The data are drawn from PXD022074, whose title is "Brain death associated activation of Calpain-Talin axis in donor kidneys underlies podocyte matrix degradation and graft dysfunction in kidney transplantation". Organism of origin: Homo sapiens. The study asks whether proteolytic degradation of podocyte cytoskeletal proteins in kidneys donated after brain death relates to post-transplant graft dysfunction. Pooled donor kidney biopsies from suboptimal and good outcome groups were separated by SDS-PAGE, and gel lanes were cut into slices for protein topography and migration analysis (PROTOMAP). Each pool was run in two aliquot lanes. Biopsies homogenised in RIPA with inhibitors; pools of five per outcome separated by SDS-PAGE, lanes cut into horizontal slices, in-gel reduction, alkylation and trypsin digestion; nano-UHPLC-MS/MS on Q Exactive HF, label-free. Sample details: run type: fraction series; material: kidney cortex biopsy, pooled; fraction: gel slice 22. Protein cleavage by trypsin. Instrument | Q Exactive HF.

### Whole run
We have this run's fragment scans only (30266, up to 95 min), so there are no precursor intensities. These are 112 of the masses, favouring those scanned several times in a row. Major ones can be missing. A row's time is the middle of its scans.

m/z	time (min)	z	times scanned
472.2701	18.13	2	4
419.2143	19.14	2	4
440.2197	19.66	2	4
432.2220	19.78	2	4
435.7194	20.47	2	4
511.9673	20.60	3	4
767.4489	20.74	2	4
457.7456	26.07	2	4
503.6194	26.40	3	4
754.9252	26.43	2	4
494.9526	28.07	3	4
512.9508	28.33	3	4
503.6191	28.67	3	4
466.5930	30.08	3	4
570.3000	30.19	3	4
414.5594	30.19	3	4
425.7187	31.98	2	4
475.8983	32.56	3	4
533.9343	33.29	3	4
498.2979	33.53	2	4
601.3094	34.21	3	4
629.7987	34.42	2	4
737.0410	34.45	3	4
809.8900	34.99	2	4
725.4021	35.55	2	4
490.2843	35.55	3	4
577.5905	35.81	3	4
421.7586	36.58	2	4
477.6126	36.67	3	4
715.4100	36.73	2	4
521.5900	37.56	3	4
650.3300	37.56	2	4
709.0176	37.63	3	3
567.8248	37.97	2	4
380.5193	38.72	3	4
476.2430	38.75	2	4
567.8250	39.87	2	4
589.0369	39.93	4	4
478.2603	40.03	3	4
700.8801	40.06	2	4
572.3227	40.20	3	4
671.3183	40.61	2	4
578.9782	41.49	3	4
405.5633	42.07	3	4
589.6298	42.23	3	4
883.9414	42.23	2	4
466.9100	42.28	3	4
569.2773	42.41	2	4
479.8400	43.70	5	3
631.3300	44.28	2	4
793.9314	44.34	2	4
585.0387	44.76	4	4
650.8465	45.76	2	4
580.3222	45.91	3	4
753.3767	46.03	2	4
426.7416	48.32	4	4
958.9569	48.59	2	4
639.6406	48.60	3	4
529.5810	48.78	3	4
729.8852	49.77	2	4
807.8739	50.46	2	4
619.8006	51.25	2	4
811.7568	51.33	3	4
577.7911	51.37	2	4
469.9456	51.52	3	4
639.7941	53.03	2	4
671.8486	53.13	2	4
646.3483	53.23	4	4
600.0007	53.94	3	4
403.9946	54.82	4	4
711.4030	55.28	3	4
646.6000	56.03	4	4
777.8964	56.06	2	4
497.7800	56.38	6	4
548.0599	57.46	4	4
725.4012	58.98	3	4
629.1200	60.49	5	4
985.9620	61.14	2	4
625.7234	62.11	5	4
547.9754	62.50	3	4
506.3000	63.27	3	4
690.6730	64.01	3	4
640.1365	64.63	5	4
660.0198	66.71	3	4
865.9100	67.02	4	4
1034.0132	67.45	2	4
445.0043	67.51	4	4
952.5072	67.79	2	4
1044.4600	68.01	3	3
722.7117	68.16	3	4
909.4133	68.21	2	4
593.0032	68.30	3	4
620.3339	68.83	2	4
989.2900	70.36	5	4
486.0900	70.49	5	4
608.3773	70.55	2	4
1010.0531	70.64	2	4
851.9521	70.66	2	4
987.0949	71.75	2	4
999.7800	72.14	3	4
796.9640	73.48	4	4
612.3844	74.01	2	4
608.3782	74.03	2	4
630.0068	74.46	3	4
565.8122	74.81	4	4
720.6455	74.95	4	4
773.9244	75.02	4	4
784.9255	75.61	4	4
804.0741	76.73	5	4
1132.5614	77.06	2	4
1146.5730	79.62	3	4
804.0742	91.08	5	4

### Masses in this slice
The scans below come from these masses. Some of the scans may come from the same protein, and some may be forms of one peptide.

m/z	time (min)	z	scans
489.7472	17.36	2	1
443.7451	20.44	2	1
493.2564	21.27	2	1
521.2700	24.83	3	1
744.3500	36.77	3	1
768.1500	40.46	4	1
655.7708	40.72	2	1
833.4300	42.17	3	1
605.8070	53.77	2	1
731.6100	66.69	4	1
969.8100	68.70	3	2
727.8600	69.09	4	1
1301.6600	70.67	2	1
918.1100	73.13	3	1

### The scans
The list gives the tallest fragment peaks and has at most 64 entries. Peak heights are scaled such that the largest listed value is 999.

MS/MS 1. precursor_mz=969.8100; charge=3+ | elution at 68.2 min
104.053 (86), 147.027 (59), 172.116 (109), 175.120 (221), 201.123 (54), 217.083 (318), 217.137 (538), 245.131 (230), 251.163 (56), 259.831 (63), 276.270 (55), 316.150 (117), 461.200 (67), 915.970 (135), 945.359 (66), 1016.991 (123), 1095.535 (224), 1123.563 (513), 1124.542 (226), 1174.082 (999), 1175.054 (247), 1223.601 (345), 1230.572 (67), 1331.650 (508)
Call: MISEVTGGVSDTISYRDFVNMMLGKR selected as M+1 (confidence 90%)
Labelled peaks:
104.053 86 immonium M
147.027 59 ?
172.116 109 ?
175.120 221 y1
201.123 54 int. IS
217.083 318 int. SE
217.137 538 a2
245.131 230 b2
251.163 56 ?
259.831 63 ?
276.270 55 ?
316.150 117 int. SEV
461.200 67 b4
915.970 135 y15^2
945.359 66 ?
1016.991 123 y17^2
1095.535 224 ?
1123.563 513 y20^2
1124.542 226 ?
1174.082 999 y21^2
1175.054 247 ?
1223.601 345 y22^2
1230.572 67 ?
1331.650 508 y24^2

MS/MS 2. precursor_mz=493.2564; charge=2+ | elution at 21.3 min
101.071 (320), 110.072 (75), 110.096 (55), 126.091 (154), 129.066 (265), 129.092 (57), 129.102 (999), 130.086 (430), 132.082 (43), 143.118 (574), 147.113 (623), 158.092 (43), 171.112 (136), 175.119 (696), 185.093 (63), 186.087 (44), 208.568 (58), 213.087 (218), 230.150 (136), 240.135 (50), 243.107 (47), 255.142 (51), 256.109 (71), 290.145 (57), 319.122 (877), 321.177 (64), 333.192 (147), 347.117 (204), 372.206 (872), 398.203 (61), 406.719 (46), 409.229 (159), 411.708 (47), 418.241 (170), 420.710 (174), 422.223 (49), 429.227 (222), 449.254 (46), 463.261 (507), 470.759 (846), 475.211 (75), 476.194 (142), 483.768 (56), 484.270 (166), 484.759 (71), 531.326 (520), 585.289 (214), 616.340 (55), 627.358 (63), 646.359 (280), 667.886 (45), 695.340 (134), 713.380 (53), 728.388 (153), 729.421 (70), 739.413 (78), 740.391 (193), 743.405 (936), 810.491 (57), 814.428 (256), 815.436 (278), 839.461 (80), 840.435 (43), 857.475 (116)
Call: GANPDLKDR (confidence 99%)
Labelled peaks:
101.071 320 a2
110.072 75 ?
110.096 55 ?
126.091 154 ?
129.066 265 b2
129.092 57 ?
129.102 999 ?
130.086 430 ?
132.082 43 ?
143.118 574 ?
147.113 623 ?
158.092 43 y1-17
171.112 136 ?
175.119 696 y1
185.093 63 ?
186.087 44 ?
208.568 58 ?
213.087 218 ?
230.150 136 ?
240.135 50 ?
243.107 47 b3
255.142 51 ?
256.109 71 ?
290.145 57 y2
319.122 877 ?
321.177 64 ?
333.192 147 ?
347.117 204 ?
372.206 872 y6^2
398.203 61 ?
406.719 46 ?
409.229 159 ?
411.708 47 ?
418.241 170 y3
420.710 174 y7-17^2
422.223 49 ?
429.227 222 y7^2
449.254 46 ?
463.261 507 ?
470.759 846 ?
475.211 75 ?
476.194 142 ?
483.768 56 ?
484.270 166 ?
484.759 71 ?
531.326 520 y4
585.289 214 ?
616.340 55 ?
627.358 63 ?
646.359 280 ?
667.886 45 ?
695.340 134 ?
713.380 53 ?
728.388 153 ?
729.421 70 ?
739.413 78 ?
740.391 193 ?
743.405 936 y6
810.491 57 ?
814.428 256 ?
815.436 278 ?
839.461 80 ?
840.435 43 ?
857.475 116 ?

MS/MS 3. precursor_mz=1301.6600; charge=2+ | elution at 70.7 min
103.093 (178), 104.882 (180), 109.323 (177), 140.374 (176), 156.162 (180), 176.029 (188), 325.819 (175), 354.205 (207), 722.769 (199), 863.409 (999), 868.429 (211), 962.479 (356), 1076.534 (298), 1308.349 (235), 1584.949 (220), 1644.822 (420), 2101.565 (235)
Call: GDLEQLTSLLQNNVNVNAQNGFGR selected as M+1 (confidence 60%)
Labelled peaks:
103.093 178 ?
104.882 180 ?
109.323 177 ?
140.374 176 ?
156.162 180 ?
176.029 188 ?
325.819 175 ?
354.205 207 ?
722.769 199 ?
863.409 999 y8
868.429 211 ?
962.479 356 y9
1076.534 298 y10
1308.349 235 ?
1584.949 220 ?
1644.822 420 y15
2101.565 235 ?

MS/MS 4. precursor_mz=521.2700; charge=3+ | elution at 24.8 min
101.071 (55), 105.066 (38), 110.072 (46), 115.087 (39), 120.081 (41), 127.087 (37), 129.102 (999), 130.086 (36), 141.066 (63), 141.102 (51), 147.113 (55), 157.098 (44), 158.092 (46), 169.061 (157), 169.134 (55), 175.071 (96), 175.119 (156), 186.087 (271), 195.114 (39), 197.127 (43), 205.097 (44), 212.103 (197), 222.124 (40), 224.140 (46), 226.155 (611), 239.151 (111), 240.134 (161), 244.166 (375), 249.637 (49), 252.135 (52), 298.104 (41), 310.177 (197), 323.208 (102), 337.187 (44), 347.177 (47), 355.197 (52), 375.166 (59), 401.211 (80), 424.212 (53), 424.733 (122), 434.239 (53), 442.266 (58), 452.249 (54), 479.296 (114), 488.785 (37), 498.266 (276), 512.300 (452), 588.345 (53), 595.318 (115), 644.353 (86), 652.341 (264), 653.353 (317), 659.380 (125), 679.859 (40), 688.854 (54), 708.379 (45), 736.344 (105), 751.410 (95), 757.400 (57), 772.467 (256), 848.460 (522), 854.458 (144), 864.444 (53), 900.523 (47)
Call: ANESSPKPVGPPPER (confidence 99%)
Labelled peaks:
101.071 55 ?
105.066 38 ?
110.072 46 ?
115.087 39 ?
120.081 41 ?
127.087 37 ?
129.102 999 ?
130.086 36 ?
141.066 63 ?
141.102 51 ?
147.113 55 ?
157.098 44 ?
158.092 46 a2
169.061 157 b2-17
169.134 55 ?
175.071 96 ?
175.119 156 y1
186.087 271 b2
195.114 39 ?
197.127 43 ?
205.097 44 ?
212.103 197 ?
222.124 40 ?
224.140 46 ?
226.155 611 ?
239.151 111 ?
240.134 161 ?
244.166 375 ?
249.637 49 y4^2
252.135 52 int. GPP
298.104 41 b3-17
310.177 197 ?
323.208 102 int. PKP
337.187 44 ?
347.177 47 ?
355.197 52 ?
375.166 59 ?
401.211 80 y3
424.212 53 ?
424.733 122 y8^2
434.239 53 ?
442.266 58 ?
452.249 54 ?
479.296 114 int. PKPVG
488.785 37 y9^2
498.266 276 y4
512.300 452 ?
588.345 53 ?
595.318 115 y5
644.353 86 ?
652.341 264 y6
653.353 317 ?
659.380 125 ?
679.859 40 y13-18^2
688.854 54 y13^2
708.379 45 ?
736.344 105 ?
751.410 95 y7
757.400 57 ?
772.467 256 ?
848.460 522 y8
854.458 144 ?
864.444 53 ?
900.523 47 ?

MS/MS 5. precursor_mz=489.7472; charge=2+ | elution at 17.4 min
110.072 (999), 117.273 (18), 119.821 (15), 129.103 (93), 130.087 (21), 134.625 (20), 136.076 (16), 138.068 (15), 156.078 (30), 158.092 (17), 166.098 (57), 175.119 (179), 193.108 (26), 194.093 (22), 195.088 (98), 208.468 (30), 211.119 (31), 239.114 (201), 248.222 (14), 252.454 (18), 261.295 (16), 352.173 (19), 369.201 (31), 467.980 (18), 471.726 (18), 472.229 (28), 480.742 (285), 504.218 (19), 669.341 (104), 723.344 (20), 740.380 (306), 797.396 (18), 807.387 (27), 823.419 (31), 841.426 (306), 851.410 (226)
Call: HTASNVGHR (confidence 99%)
Labelled peaks:
110.072 999 immonium H
117.273 18 ?
119.821 15 ?
129.103 93 ?
130.087 21 ?
134.625 20 ?
136.076 16 ?
138.068 15 ?
156.078 30 ?
158.092 17 y1-17
166.098 57 ?
175.119 179 y1
193.108 26 ?
194.093 22 ?
195.088 98 int. GH
208.468 30 ?
211.119 31 a2
239.114 201 b2
248.222 14 ?
252.454 18 ?
261.295 16 ?
352.173 19 y3-17
369.201 31 y3
467.980 18 ?
471.726 18 ?
472.229 28 ?
480.742 285 p-18^2
504.218 19 ?
669.341 104 y6
723.344 20 ?
740.380 306 y7
797.396 18 ?
807.387 27 ?
823.419 31 y8-18
841.426 306 y8
851.410 226 ?

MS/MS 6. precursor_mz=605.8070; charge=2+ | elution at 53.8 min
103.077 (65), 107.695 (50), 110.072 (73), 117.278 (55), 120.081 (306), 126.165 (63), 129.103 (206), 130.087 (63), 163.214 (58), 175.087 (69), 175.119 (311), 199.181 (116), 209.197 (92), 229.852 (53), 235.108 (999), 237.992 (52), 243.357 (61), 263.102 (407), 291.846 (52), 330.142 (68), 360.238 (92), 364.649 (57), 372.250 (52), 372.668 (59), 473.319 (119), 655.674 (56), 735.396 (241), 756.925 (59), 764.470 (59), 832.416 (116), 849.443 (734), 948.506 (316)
Call: DFVNMMLGKR (confidence 99%)
Labelled peaks:
103.077 65 ?
107.695 50 ?
110.072 73 ?
117.278 55 ?
120.081 306 immonium F
126.165 63 ?
129.103 206 ?
130.087 63 ?
163.214 58 ?
175.087 69 ?
175.119 311 y1
199.181 116 ?
209.197 92 ?
229.852 53 ?
235.108 999 a2
237.992 52 ?
243.357 61 ?
263.102 407 b2
291.846 52 ?
330.142 68 ?
360.238 92 y3
364.649 57 ?
372.250 52 ?
372.668 59 ?
473.319 119 y4
655.674 56 ?
735.396 241 y6
756.925 59 ?
764.470 59 ?
832.416 116 y7-17
849.443 734 y7
948.506 316 y8

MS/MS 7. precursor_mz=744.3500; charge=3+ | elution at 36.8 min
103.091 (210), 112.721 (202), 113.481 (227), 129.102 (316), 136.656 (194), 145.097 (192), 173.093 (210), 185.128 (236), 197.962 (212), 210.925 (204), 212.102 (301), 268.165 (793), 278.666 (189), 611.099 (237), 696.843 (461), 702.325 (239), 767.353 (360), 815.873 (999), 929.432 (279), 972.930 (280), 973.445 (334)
Call: ATLAENPNLFDDHEEGRSSK selected as M+1 (confidence 90%)
Labelled peaks:
103.091 210 ?
112.721 202 ?
113.481 227 ?
129.102 316 y1-18
136.656 194 ?
145.097 192 a2
173.093 210 b2
185.128 236 int. LA
197.962 212 ?
210.925 204 ?
212.102 301 int. NP
268.165 793 b3-18
278.666 189 ?
611.099 237 ?
696.843 461 ?
702.325 239 ?
767.353 360 y13^2
815.873 999 y14^2
929.432 279 y8
972.930 280 y17^2
973.445 334 ?

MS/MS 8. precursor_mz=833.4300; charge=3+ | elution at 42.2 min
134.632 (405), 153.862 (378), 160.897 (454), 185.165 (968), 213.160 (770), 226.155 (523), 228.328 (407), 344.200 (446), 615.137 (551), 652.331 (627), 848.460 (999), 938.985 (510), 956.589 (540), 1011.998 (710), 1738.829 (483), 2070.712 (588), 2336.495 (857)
Call: LVMMFEGKANESSPKPVGPPPER selected as M+1 (confidence 55%)
Labelled peaks:
134.632 405 ?
153.862 378 ?
160.897 454 ?
185.165 968 a2
213.160 770 b2
226.155 523 int. PK
228.328 407 ?
344.200 446 b3
615.137 551 ?
652.331 627 y6
848.460 999 y8
938.985 510 ?
956.589 540 ?
1011.998 710 y19^2
1738.829 483 ?
2070.712 588 ?
2336.495 857 ?

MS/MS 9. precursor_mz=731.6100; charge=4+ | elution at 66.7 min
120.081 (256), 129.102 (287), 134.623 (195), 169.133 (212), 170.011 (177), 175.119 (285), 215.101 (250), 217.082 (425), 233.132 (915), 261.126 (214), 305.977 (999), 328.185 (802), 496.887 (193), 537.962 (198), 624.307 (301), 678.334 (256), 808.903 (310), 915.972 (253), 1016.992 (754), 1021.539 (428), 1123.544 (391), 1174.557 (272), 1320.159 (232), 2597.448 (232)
Call: M(+15.99)ISEVTGGVSDTISYRDFVNMMLGKR selected as M+1 (confidence 60%)
Labelled peaks:
120.081 256 immonium F
129.102 287 ?
134.623 195 ?
169.133 212 ?
170.011 177 ?
175.119 285 y1
215.101 250 ?
217.082 425 int. SE
233.132 915 a2
261.126 214 b2
305.977 999 ?
328.185 802 ?
496.887 193 ?
537.962 198 ?
624.307 301 ?
678.334 256 y17^3
808.903 310 y13^2
915.972 253 y15^2
1016.992 754 y17^2
1021.539 428 ?
1123.544 391 y20^2
1174.557 272 ?
1320.159 232 ?
2597.448 232 ?

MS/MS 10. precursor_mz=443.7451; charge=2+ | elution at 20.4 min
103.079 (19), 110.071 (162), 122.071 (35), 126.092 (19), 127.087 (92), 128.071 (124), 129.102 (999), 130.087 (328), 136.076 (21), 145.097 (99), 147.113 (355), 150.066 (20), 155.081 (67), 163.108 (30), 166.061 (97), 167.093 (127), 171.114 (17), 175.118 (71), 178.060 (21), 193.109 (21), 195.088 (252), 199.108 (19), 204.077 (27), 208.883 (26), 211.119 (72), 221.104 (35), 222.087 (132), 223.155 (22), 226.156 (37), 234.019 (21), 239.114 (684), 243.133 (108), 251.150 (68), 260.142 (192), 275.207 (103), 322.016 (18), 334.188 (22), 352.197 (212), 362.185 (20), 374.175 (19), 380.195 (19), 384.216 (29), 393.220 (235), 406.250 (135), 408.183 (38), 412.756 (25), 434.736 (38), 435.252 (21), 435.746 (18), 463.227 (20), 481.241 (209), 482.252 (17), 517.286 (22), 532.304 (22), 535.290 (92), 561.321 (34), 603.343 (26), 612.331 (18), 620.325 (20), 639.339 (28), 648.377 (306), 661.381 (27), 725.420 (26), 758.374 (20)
Call: THLEMKK (confidence 99%)
Labelled peaks:
103.079 19 ?
110.071 162 immonium H
122.071 35 ?
126.092 19 ?
127.087 92 ?
128.071 124 ?
129.102 999 y1-18
130.087 328 y1-17
136.076 21 ?
145.097 99 ?
147.113 355 y1
150.066 20 ?
155.081 67 ?
163.108 30 ?
166.061 97 ?
167.093 127 ?
171.114 17 ?
175.118 71 ?
178.060 21 ?
193.109 21 ?
195.088 252 ?
199.108 19 ?
204.077 27 ?
208.883 26 ?
211.119 72 a2
221.104 35 b2-18
222.087 132 ?
223.155 22 int. HL-28
226.156 37 ?
234.019 21 ?
239.114 684 b2
243.133 108 int. LE
251.150 68 int. HL
260.142 192 int. MK
275.207 103 y2
322.016 18 ?
334.188 22 b3-18
352.197 212 b3
362.185 20 b6-17^2
374.175 19 int. LEM
380.195 19 int. HLE
384.216 29 y6-18^2
393.220 235 y6^2
406.250 135 y3
408.183 38 ?
412.756 25 ?
434.736 38 p-18^2
435.252 21 ?
435.746 18 ?
463.227 20 b4-18
481.241 209 b4
482.252 17 ?
517.286 22 y4-18
532.304 22 ?
535.290 92 y4
561.321 34 ?
603.343 26 ?
612.331 18 ?
620.325 20 ?
639.339 28 ?
648.377 306 y5
661.381 27 ?
725.420 26 ?
758.374 20 ?

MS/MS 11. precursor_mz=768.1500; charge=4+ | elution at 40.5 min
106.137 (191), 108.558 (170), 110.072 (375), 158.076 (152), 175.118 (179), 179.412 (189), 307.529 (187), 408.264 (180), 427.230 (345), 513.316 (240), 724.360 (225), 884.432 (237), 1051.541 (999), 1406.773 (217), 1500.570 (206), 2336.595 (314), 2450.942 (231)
Call: NKQLPTAAPDKTEVTGDHIPTPQDLPQR selected as M+2 (confidence 25%); N(+0.98)KQLPTAAPDKTEVTGDHIPTPQDLPQR selected as M+1 (confidence 25%); NKQ(+0.98)LPTAAPDKTEVTGDHIPTPQDLPQR selected as M+1 (confidence 5%)
The extra dalton could be deamidation or an isotope peak.
Labelled peaks (best match):
106.137 191 ?
108.558 170 ?
110.072 375 immonium H
158.076 152 ?
175.118 179 y1
179.412 189 ?
307.529 187 ?
408.264 180 ?
427.230 345 y7^2
513.316 240 y4
724.360 225 ?
884.432 237 ?
1051.541 999 y9
1406.773 217 ?
1500.570 206 ?
2336.595 314 ?
2450.942 231 ?

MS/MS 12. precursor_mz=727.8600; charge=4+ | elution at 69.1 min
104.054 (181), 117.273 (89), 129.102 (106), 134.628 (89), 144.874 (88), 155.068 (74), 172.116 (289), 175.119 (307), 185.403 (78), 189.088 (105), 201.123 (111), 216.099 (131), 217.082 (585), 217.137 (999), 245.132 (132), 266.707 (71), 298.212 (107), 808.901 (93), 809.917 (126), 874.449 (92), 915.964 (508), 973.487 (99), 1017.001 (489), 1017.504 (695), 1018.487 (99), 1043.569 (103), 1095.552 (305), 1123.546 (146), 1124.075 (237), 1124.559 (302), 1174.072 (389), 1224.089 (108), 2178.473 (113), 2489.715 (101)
Call: MISEVTGGVSDTISYRDFVNMMLGKR selected as M+2 (confidence 90%)
Labelled peaks:
104.054 181 immonium M
117.273 89 ?
129.102 106 ?
134.628 89 ?
144.874 88 ?
155.068 74 ?
172.116 289 ?
175.119 307 y1
185.403 78 ?
189.088 105 int. SE-28
201.123 111 int. IS
216.099 131 int. TGG
217.082 585 int. SE
217.137 999 a2
245.132 132 b2
266.707 71 ?
298.212 107 ?
808.901 93 y13^2
809.917 126 ?
874.449 92 b9
915.964 508 y15^2
973.487 99 y16^2
1017.001 489 y17^2
1017.504 695 y17^2 M+1
1018.487 99 ?
1043.569 103 ?
1095.552 305 ?
1123.546 146 y20^2
1124.075 237 ?
1124.559 302 ?
1174.072 389 y21^2
1224.089 108 ?
2178.473 113 ?
2489.715 101 ?

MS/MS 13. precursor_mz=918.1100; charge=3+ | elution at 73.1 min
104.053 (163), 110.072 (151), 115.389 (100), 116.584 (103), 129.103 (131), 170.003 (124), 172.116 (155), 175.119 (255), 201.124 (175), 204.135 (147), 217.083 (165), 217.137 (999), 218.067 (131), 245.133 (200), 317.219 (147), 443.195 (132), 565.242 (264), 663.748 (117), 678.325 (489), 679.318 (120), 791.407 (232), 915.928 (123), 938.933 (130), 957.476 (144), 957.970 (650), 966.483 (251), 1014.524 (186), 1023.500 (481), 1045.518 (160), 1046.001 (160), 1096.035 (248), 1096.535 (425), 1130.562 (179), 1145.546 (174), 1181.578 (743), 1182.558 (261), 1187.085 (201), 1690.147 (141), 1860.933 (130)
Call: MISEVTGGVSDTISYRDFVN(+0.98)MMLGK selected as M+1 (confidence 40%); MISEVTGGVSDTISYRDFVNMMLGK selected as M+2 (confidence 20%)
The extra dalton could be deamidation or an isotope peak.
Labelled peaks (best match):
104.053 163 immonium M
110.072 151 ?
115.389 100 ?
116.584 103 ?
129.103 131 y1-18
170.003 124 ?
172.116 155 ?
175.119 255 ?
201.124 175 ?
204.135 147 y2
217.083 165 ?
217.137 999 a2
218.067 131 ?
245.133 200 b2
317.219 147 y3
443.195 132 b4-18
565.242 264 ?
663.748 117 ?
678.325 489 ?
679.318 120 y11-17^2
791.407 232 ?
915.928 123 ?
938.933 130 ?
957.476 144 ?
957.970 650 ?
966.483 251 ?
1014.524 186 ?
1023.500 481 ?
1045.518 160 ?
1046.001 160 y19^2
1096.035 248 ?
1096.535 425 y20^2
1130.562 179 ?
1145.546 174 ?
1181.578 743 ?
1182.558 261 ?
1187.085 201 ?
1690.147 141 ?
1860.933 130 ?

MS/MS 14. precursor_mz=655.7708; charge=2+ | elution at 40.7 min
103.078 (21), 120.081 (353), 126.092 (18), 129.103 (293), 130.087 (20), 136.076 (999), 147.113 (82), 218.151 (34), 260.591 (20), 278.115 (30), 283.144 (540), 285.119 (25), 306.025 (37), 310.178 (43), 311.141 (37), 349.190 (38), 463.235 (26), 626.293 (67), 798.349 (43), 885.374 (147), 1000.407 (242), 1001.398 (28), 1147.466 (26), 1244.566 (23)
Call: YFDSGDYNMAK (confidence 99%)
Labelled peaks:
103.078 21 ?
120.081 353 immonium F
126.092 18 ?
129.103 293 y1-18
130.087 20 y1-17
136.076 999 immonium Y
147.113 82 y1
218.151 34 y2
260.591 20 ?
278.115 30 int. YN
283.144 540 a2
285.119 25 ?
306.025 37 ?
310.178 43 ?
311.141 37 b2
349.190 38 y3
463.235 26 y4
626.293 67 y5
798.349 43 y7
885.374 147 y8
1000.407 242 y9
1001.398 28 ?
1147.466 26 y10
1244.566 23 ?

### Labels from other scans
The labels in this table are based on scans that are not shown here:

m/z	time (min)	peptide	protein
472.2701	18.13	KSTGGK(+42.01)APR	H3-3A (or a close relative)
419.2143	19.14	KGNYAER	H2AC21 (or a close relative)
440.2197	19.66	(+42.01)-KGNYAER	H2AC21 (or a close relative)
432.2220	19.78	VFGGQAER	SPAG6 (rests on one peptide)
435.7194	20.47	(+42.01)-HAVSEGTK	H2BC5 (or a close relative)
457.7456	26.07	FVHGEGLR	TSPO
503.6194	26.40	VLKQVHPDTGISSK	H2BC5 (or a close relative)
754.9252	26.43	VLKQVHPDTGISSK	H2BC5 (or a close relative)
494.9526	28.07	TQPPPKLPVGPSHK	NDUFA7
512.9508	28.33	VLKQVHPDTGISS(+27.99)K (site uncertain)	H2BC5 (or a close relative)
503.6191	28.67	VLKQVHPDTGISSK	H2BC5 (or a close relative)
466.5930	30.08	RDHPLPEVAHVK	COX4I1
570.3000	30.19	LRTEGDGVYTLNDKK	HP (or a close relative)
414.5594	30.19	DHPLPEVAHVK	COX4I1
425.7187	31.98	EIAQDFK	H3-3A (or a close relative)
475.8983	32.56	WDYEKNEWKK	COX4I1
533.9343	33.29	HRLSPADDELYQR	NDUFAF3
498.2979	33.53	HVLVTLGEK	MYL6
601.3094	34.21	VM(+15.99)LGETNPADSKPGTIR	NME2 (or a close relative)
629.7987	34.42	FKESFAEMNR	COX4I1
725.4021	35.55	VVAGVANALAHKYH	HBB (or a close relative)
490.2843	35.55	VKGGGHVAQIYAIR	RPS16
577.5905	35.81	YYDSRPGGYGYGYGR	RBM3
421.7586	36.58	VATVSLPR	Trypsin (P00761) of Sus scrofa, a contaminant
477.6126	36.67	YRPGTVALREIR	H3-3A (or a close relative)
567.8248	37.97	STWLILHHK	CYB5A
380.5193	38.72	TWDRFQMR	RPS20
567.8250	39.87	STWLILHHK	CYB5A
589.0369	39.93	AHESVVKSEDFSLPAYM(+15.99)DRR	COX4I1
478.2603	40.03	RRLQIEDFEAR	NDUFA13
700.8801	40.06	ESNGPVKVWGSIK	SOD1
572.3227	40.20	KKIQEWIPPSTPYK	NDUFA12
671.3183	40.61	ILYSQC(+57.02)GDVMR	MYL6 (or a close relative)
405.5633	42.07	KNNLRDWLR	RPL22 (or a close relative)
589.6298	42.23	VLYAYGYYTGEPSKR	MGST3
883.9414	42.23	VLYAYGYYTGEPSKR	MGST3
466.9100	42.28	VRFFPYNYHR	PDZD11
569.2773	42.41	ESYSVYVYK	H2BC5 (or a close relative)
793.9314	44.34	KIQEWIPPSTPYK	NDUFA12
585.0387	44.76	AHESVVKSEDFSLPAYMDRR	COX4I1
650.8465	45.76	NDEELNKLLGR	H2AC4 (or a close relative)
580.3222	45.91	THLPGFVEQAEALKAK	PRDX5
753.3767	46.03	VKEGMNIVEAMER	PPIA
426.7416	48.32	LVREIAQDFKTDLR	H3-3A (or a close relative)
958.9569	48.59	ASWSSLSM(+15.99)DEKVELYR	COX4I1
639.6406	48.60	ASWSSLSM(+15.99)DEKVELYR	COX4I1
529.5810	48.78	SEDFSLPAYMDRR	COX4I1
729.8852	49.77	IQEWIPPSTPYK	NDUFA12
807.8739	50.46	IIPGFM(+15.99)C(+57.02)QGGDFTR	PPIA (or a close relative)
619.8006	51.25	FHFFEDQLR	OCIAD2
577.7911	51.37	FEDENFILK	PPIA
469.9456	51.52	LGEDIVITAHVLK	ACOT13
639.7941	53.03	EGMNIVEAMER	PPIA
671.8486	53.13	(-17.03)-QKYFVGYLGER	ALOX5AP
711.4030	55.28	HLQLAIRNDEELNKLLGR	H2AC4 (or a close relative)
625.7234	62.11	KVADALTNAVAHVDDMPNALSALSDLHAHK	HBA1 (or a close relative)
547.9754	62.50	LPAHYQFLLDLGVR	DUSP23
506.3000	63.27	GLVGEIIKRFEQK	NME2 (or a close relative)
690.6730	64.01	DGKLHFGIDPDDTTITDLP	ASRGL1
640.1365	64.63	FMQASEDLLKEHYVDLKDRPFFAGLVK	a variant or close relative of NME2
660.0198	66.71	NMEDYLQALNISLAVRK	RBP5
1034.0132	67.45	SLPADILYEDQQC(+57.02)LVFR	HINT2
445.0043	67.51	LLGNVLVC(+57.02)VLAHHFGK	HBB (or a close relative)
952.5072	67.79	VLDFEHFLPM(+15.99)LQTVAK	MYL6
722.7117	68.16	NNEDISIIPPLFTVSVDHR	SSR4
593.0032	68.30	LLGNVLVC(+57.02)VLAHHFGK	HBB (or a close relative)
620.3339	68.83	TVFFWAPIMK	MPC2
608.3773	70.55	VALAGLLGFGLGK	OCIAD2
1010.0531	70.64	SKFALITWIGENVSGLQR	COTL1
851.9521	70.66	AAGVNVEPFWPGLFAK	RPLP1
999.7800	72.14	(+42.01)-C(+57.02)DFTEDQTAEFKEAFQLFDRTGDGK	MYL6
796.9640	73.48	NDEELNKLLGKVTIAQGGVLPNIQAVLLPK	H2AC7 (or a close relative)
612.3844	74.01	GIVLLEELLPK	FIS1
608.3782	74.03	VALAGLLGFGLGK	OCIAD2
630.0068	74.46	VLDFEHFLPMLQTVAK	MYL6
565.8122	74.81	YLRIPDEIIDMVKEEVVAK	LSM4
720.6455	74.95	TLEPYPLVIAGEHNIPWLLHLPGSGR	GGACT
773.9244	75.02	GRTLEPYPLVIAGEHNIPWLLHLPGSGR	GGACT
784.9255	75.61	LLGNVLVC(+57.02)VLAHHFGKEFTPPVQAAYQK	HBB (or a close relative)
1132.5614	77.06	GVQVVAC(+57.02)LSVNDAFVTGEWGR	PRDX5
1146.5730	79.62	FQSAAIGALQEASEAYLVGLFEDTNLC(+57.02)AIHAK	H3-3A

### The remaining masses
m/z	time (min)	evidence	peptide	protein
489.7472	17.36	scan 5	HTASNVGHR	CDKN2C
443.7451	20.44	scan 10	THLEMKK	AIF1L
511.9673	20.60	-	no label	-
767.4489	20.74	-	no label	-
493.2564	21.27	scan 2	GANPDLKDR	CDKN2C
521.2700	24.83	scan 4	ANESSPKPVGPPPER	AIF1L
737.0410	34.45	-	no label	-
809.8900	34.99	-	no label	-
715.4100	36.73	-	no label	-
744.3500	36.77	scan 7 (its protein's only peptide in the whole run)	ATLAENPNLFDDHEEGRSSK selected as M+1	PRR15L (rests on one peptide)
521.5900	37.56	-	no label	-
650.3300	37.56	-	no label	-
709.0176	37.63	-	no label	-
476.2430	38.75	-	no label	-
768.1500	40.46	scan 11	NKQLPTAAPDKTEVTGDHIPTPQDLPQR selected as M+2 (only a guess)	ARPP19, if the peptide is right
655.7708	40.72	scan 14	YFDSGDYNMAK	ARPP19 (or a close relative)
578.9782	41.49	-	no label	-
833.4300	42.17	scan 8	LVMMFEGKANESSPKPVGPPPER selected as M+1 (uncertain)	AIF1L, if the peptide is right
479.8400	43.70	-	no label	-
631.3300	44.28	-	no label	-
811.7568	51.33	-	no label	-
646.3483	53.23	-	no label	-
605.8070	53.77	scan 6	DFVNMMLGKR	AIF1L
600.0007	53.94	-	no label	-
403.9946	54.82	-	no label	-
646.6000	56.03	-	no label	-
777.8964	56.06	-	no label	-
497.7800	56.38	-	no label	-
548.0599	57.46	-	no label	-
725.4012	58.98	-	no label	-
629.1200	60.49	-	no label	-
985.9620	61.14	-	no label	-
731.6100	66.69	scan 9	M(+15.99)ISEVTGGVSDTISYRDFVNMMLGKR selected as M+1 (uncertain)	AIF1L, if the peptide is right
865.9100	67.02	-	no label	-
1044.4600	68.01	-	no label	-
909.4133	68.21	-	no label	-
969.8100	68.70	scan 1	MISEVTGGVSDTISYRDFVNMMLGKR selected as M+1	AIF1L
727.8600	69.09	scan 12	MISEVTGGVSDTISYRDFVNMMLGKR selected as M+2	AIF1L
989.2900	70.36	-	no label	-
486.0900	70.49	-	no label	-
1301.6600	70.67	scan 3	GDLEQLTSLLQNNVNVNAQNGFGR selected as M+1 (uncertain)	CDKN2C, if the peptide is right
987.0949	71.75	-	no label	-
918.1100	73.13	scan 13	MISEVTGGVSDTISYRDFVN(+0.98)MMLGK selected as M+1 (only a guess)	AIF1L, if the peptide is right
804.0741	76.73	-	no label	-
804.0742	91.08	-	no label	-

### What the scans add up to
- Scans 1, 4, 6, 10 and 12: 4 peptides of Allograft inflammatory factor 1-like (AIF1L, Q9BQI0). These scans cover residues 84-116 and 130-144 of its 150 residues. Scans 8, 9 and 13 may belong here too.
- Scans 2 and 5: 2 peptides of Cyclin-dependent kinase 4 inhibitor C (CDKN2C, P42773). These scans cover residues 60-68 and 125-133 of its 168 residues. Scan 3 may belong here too.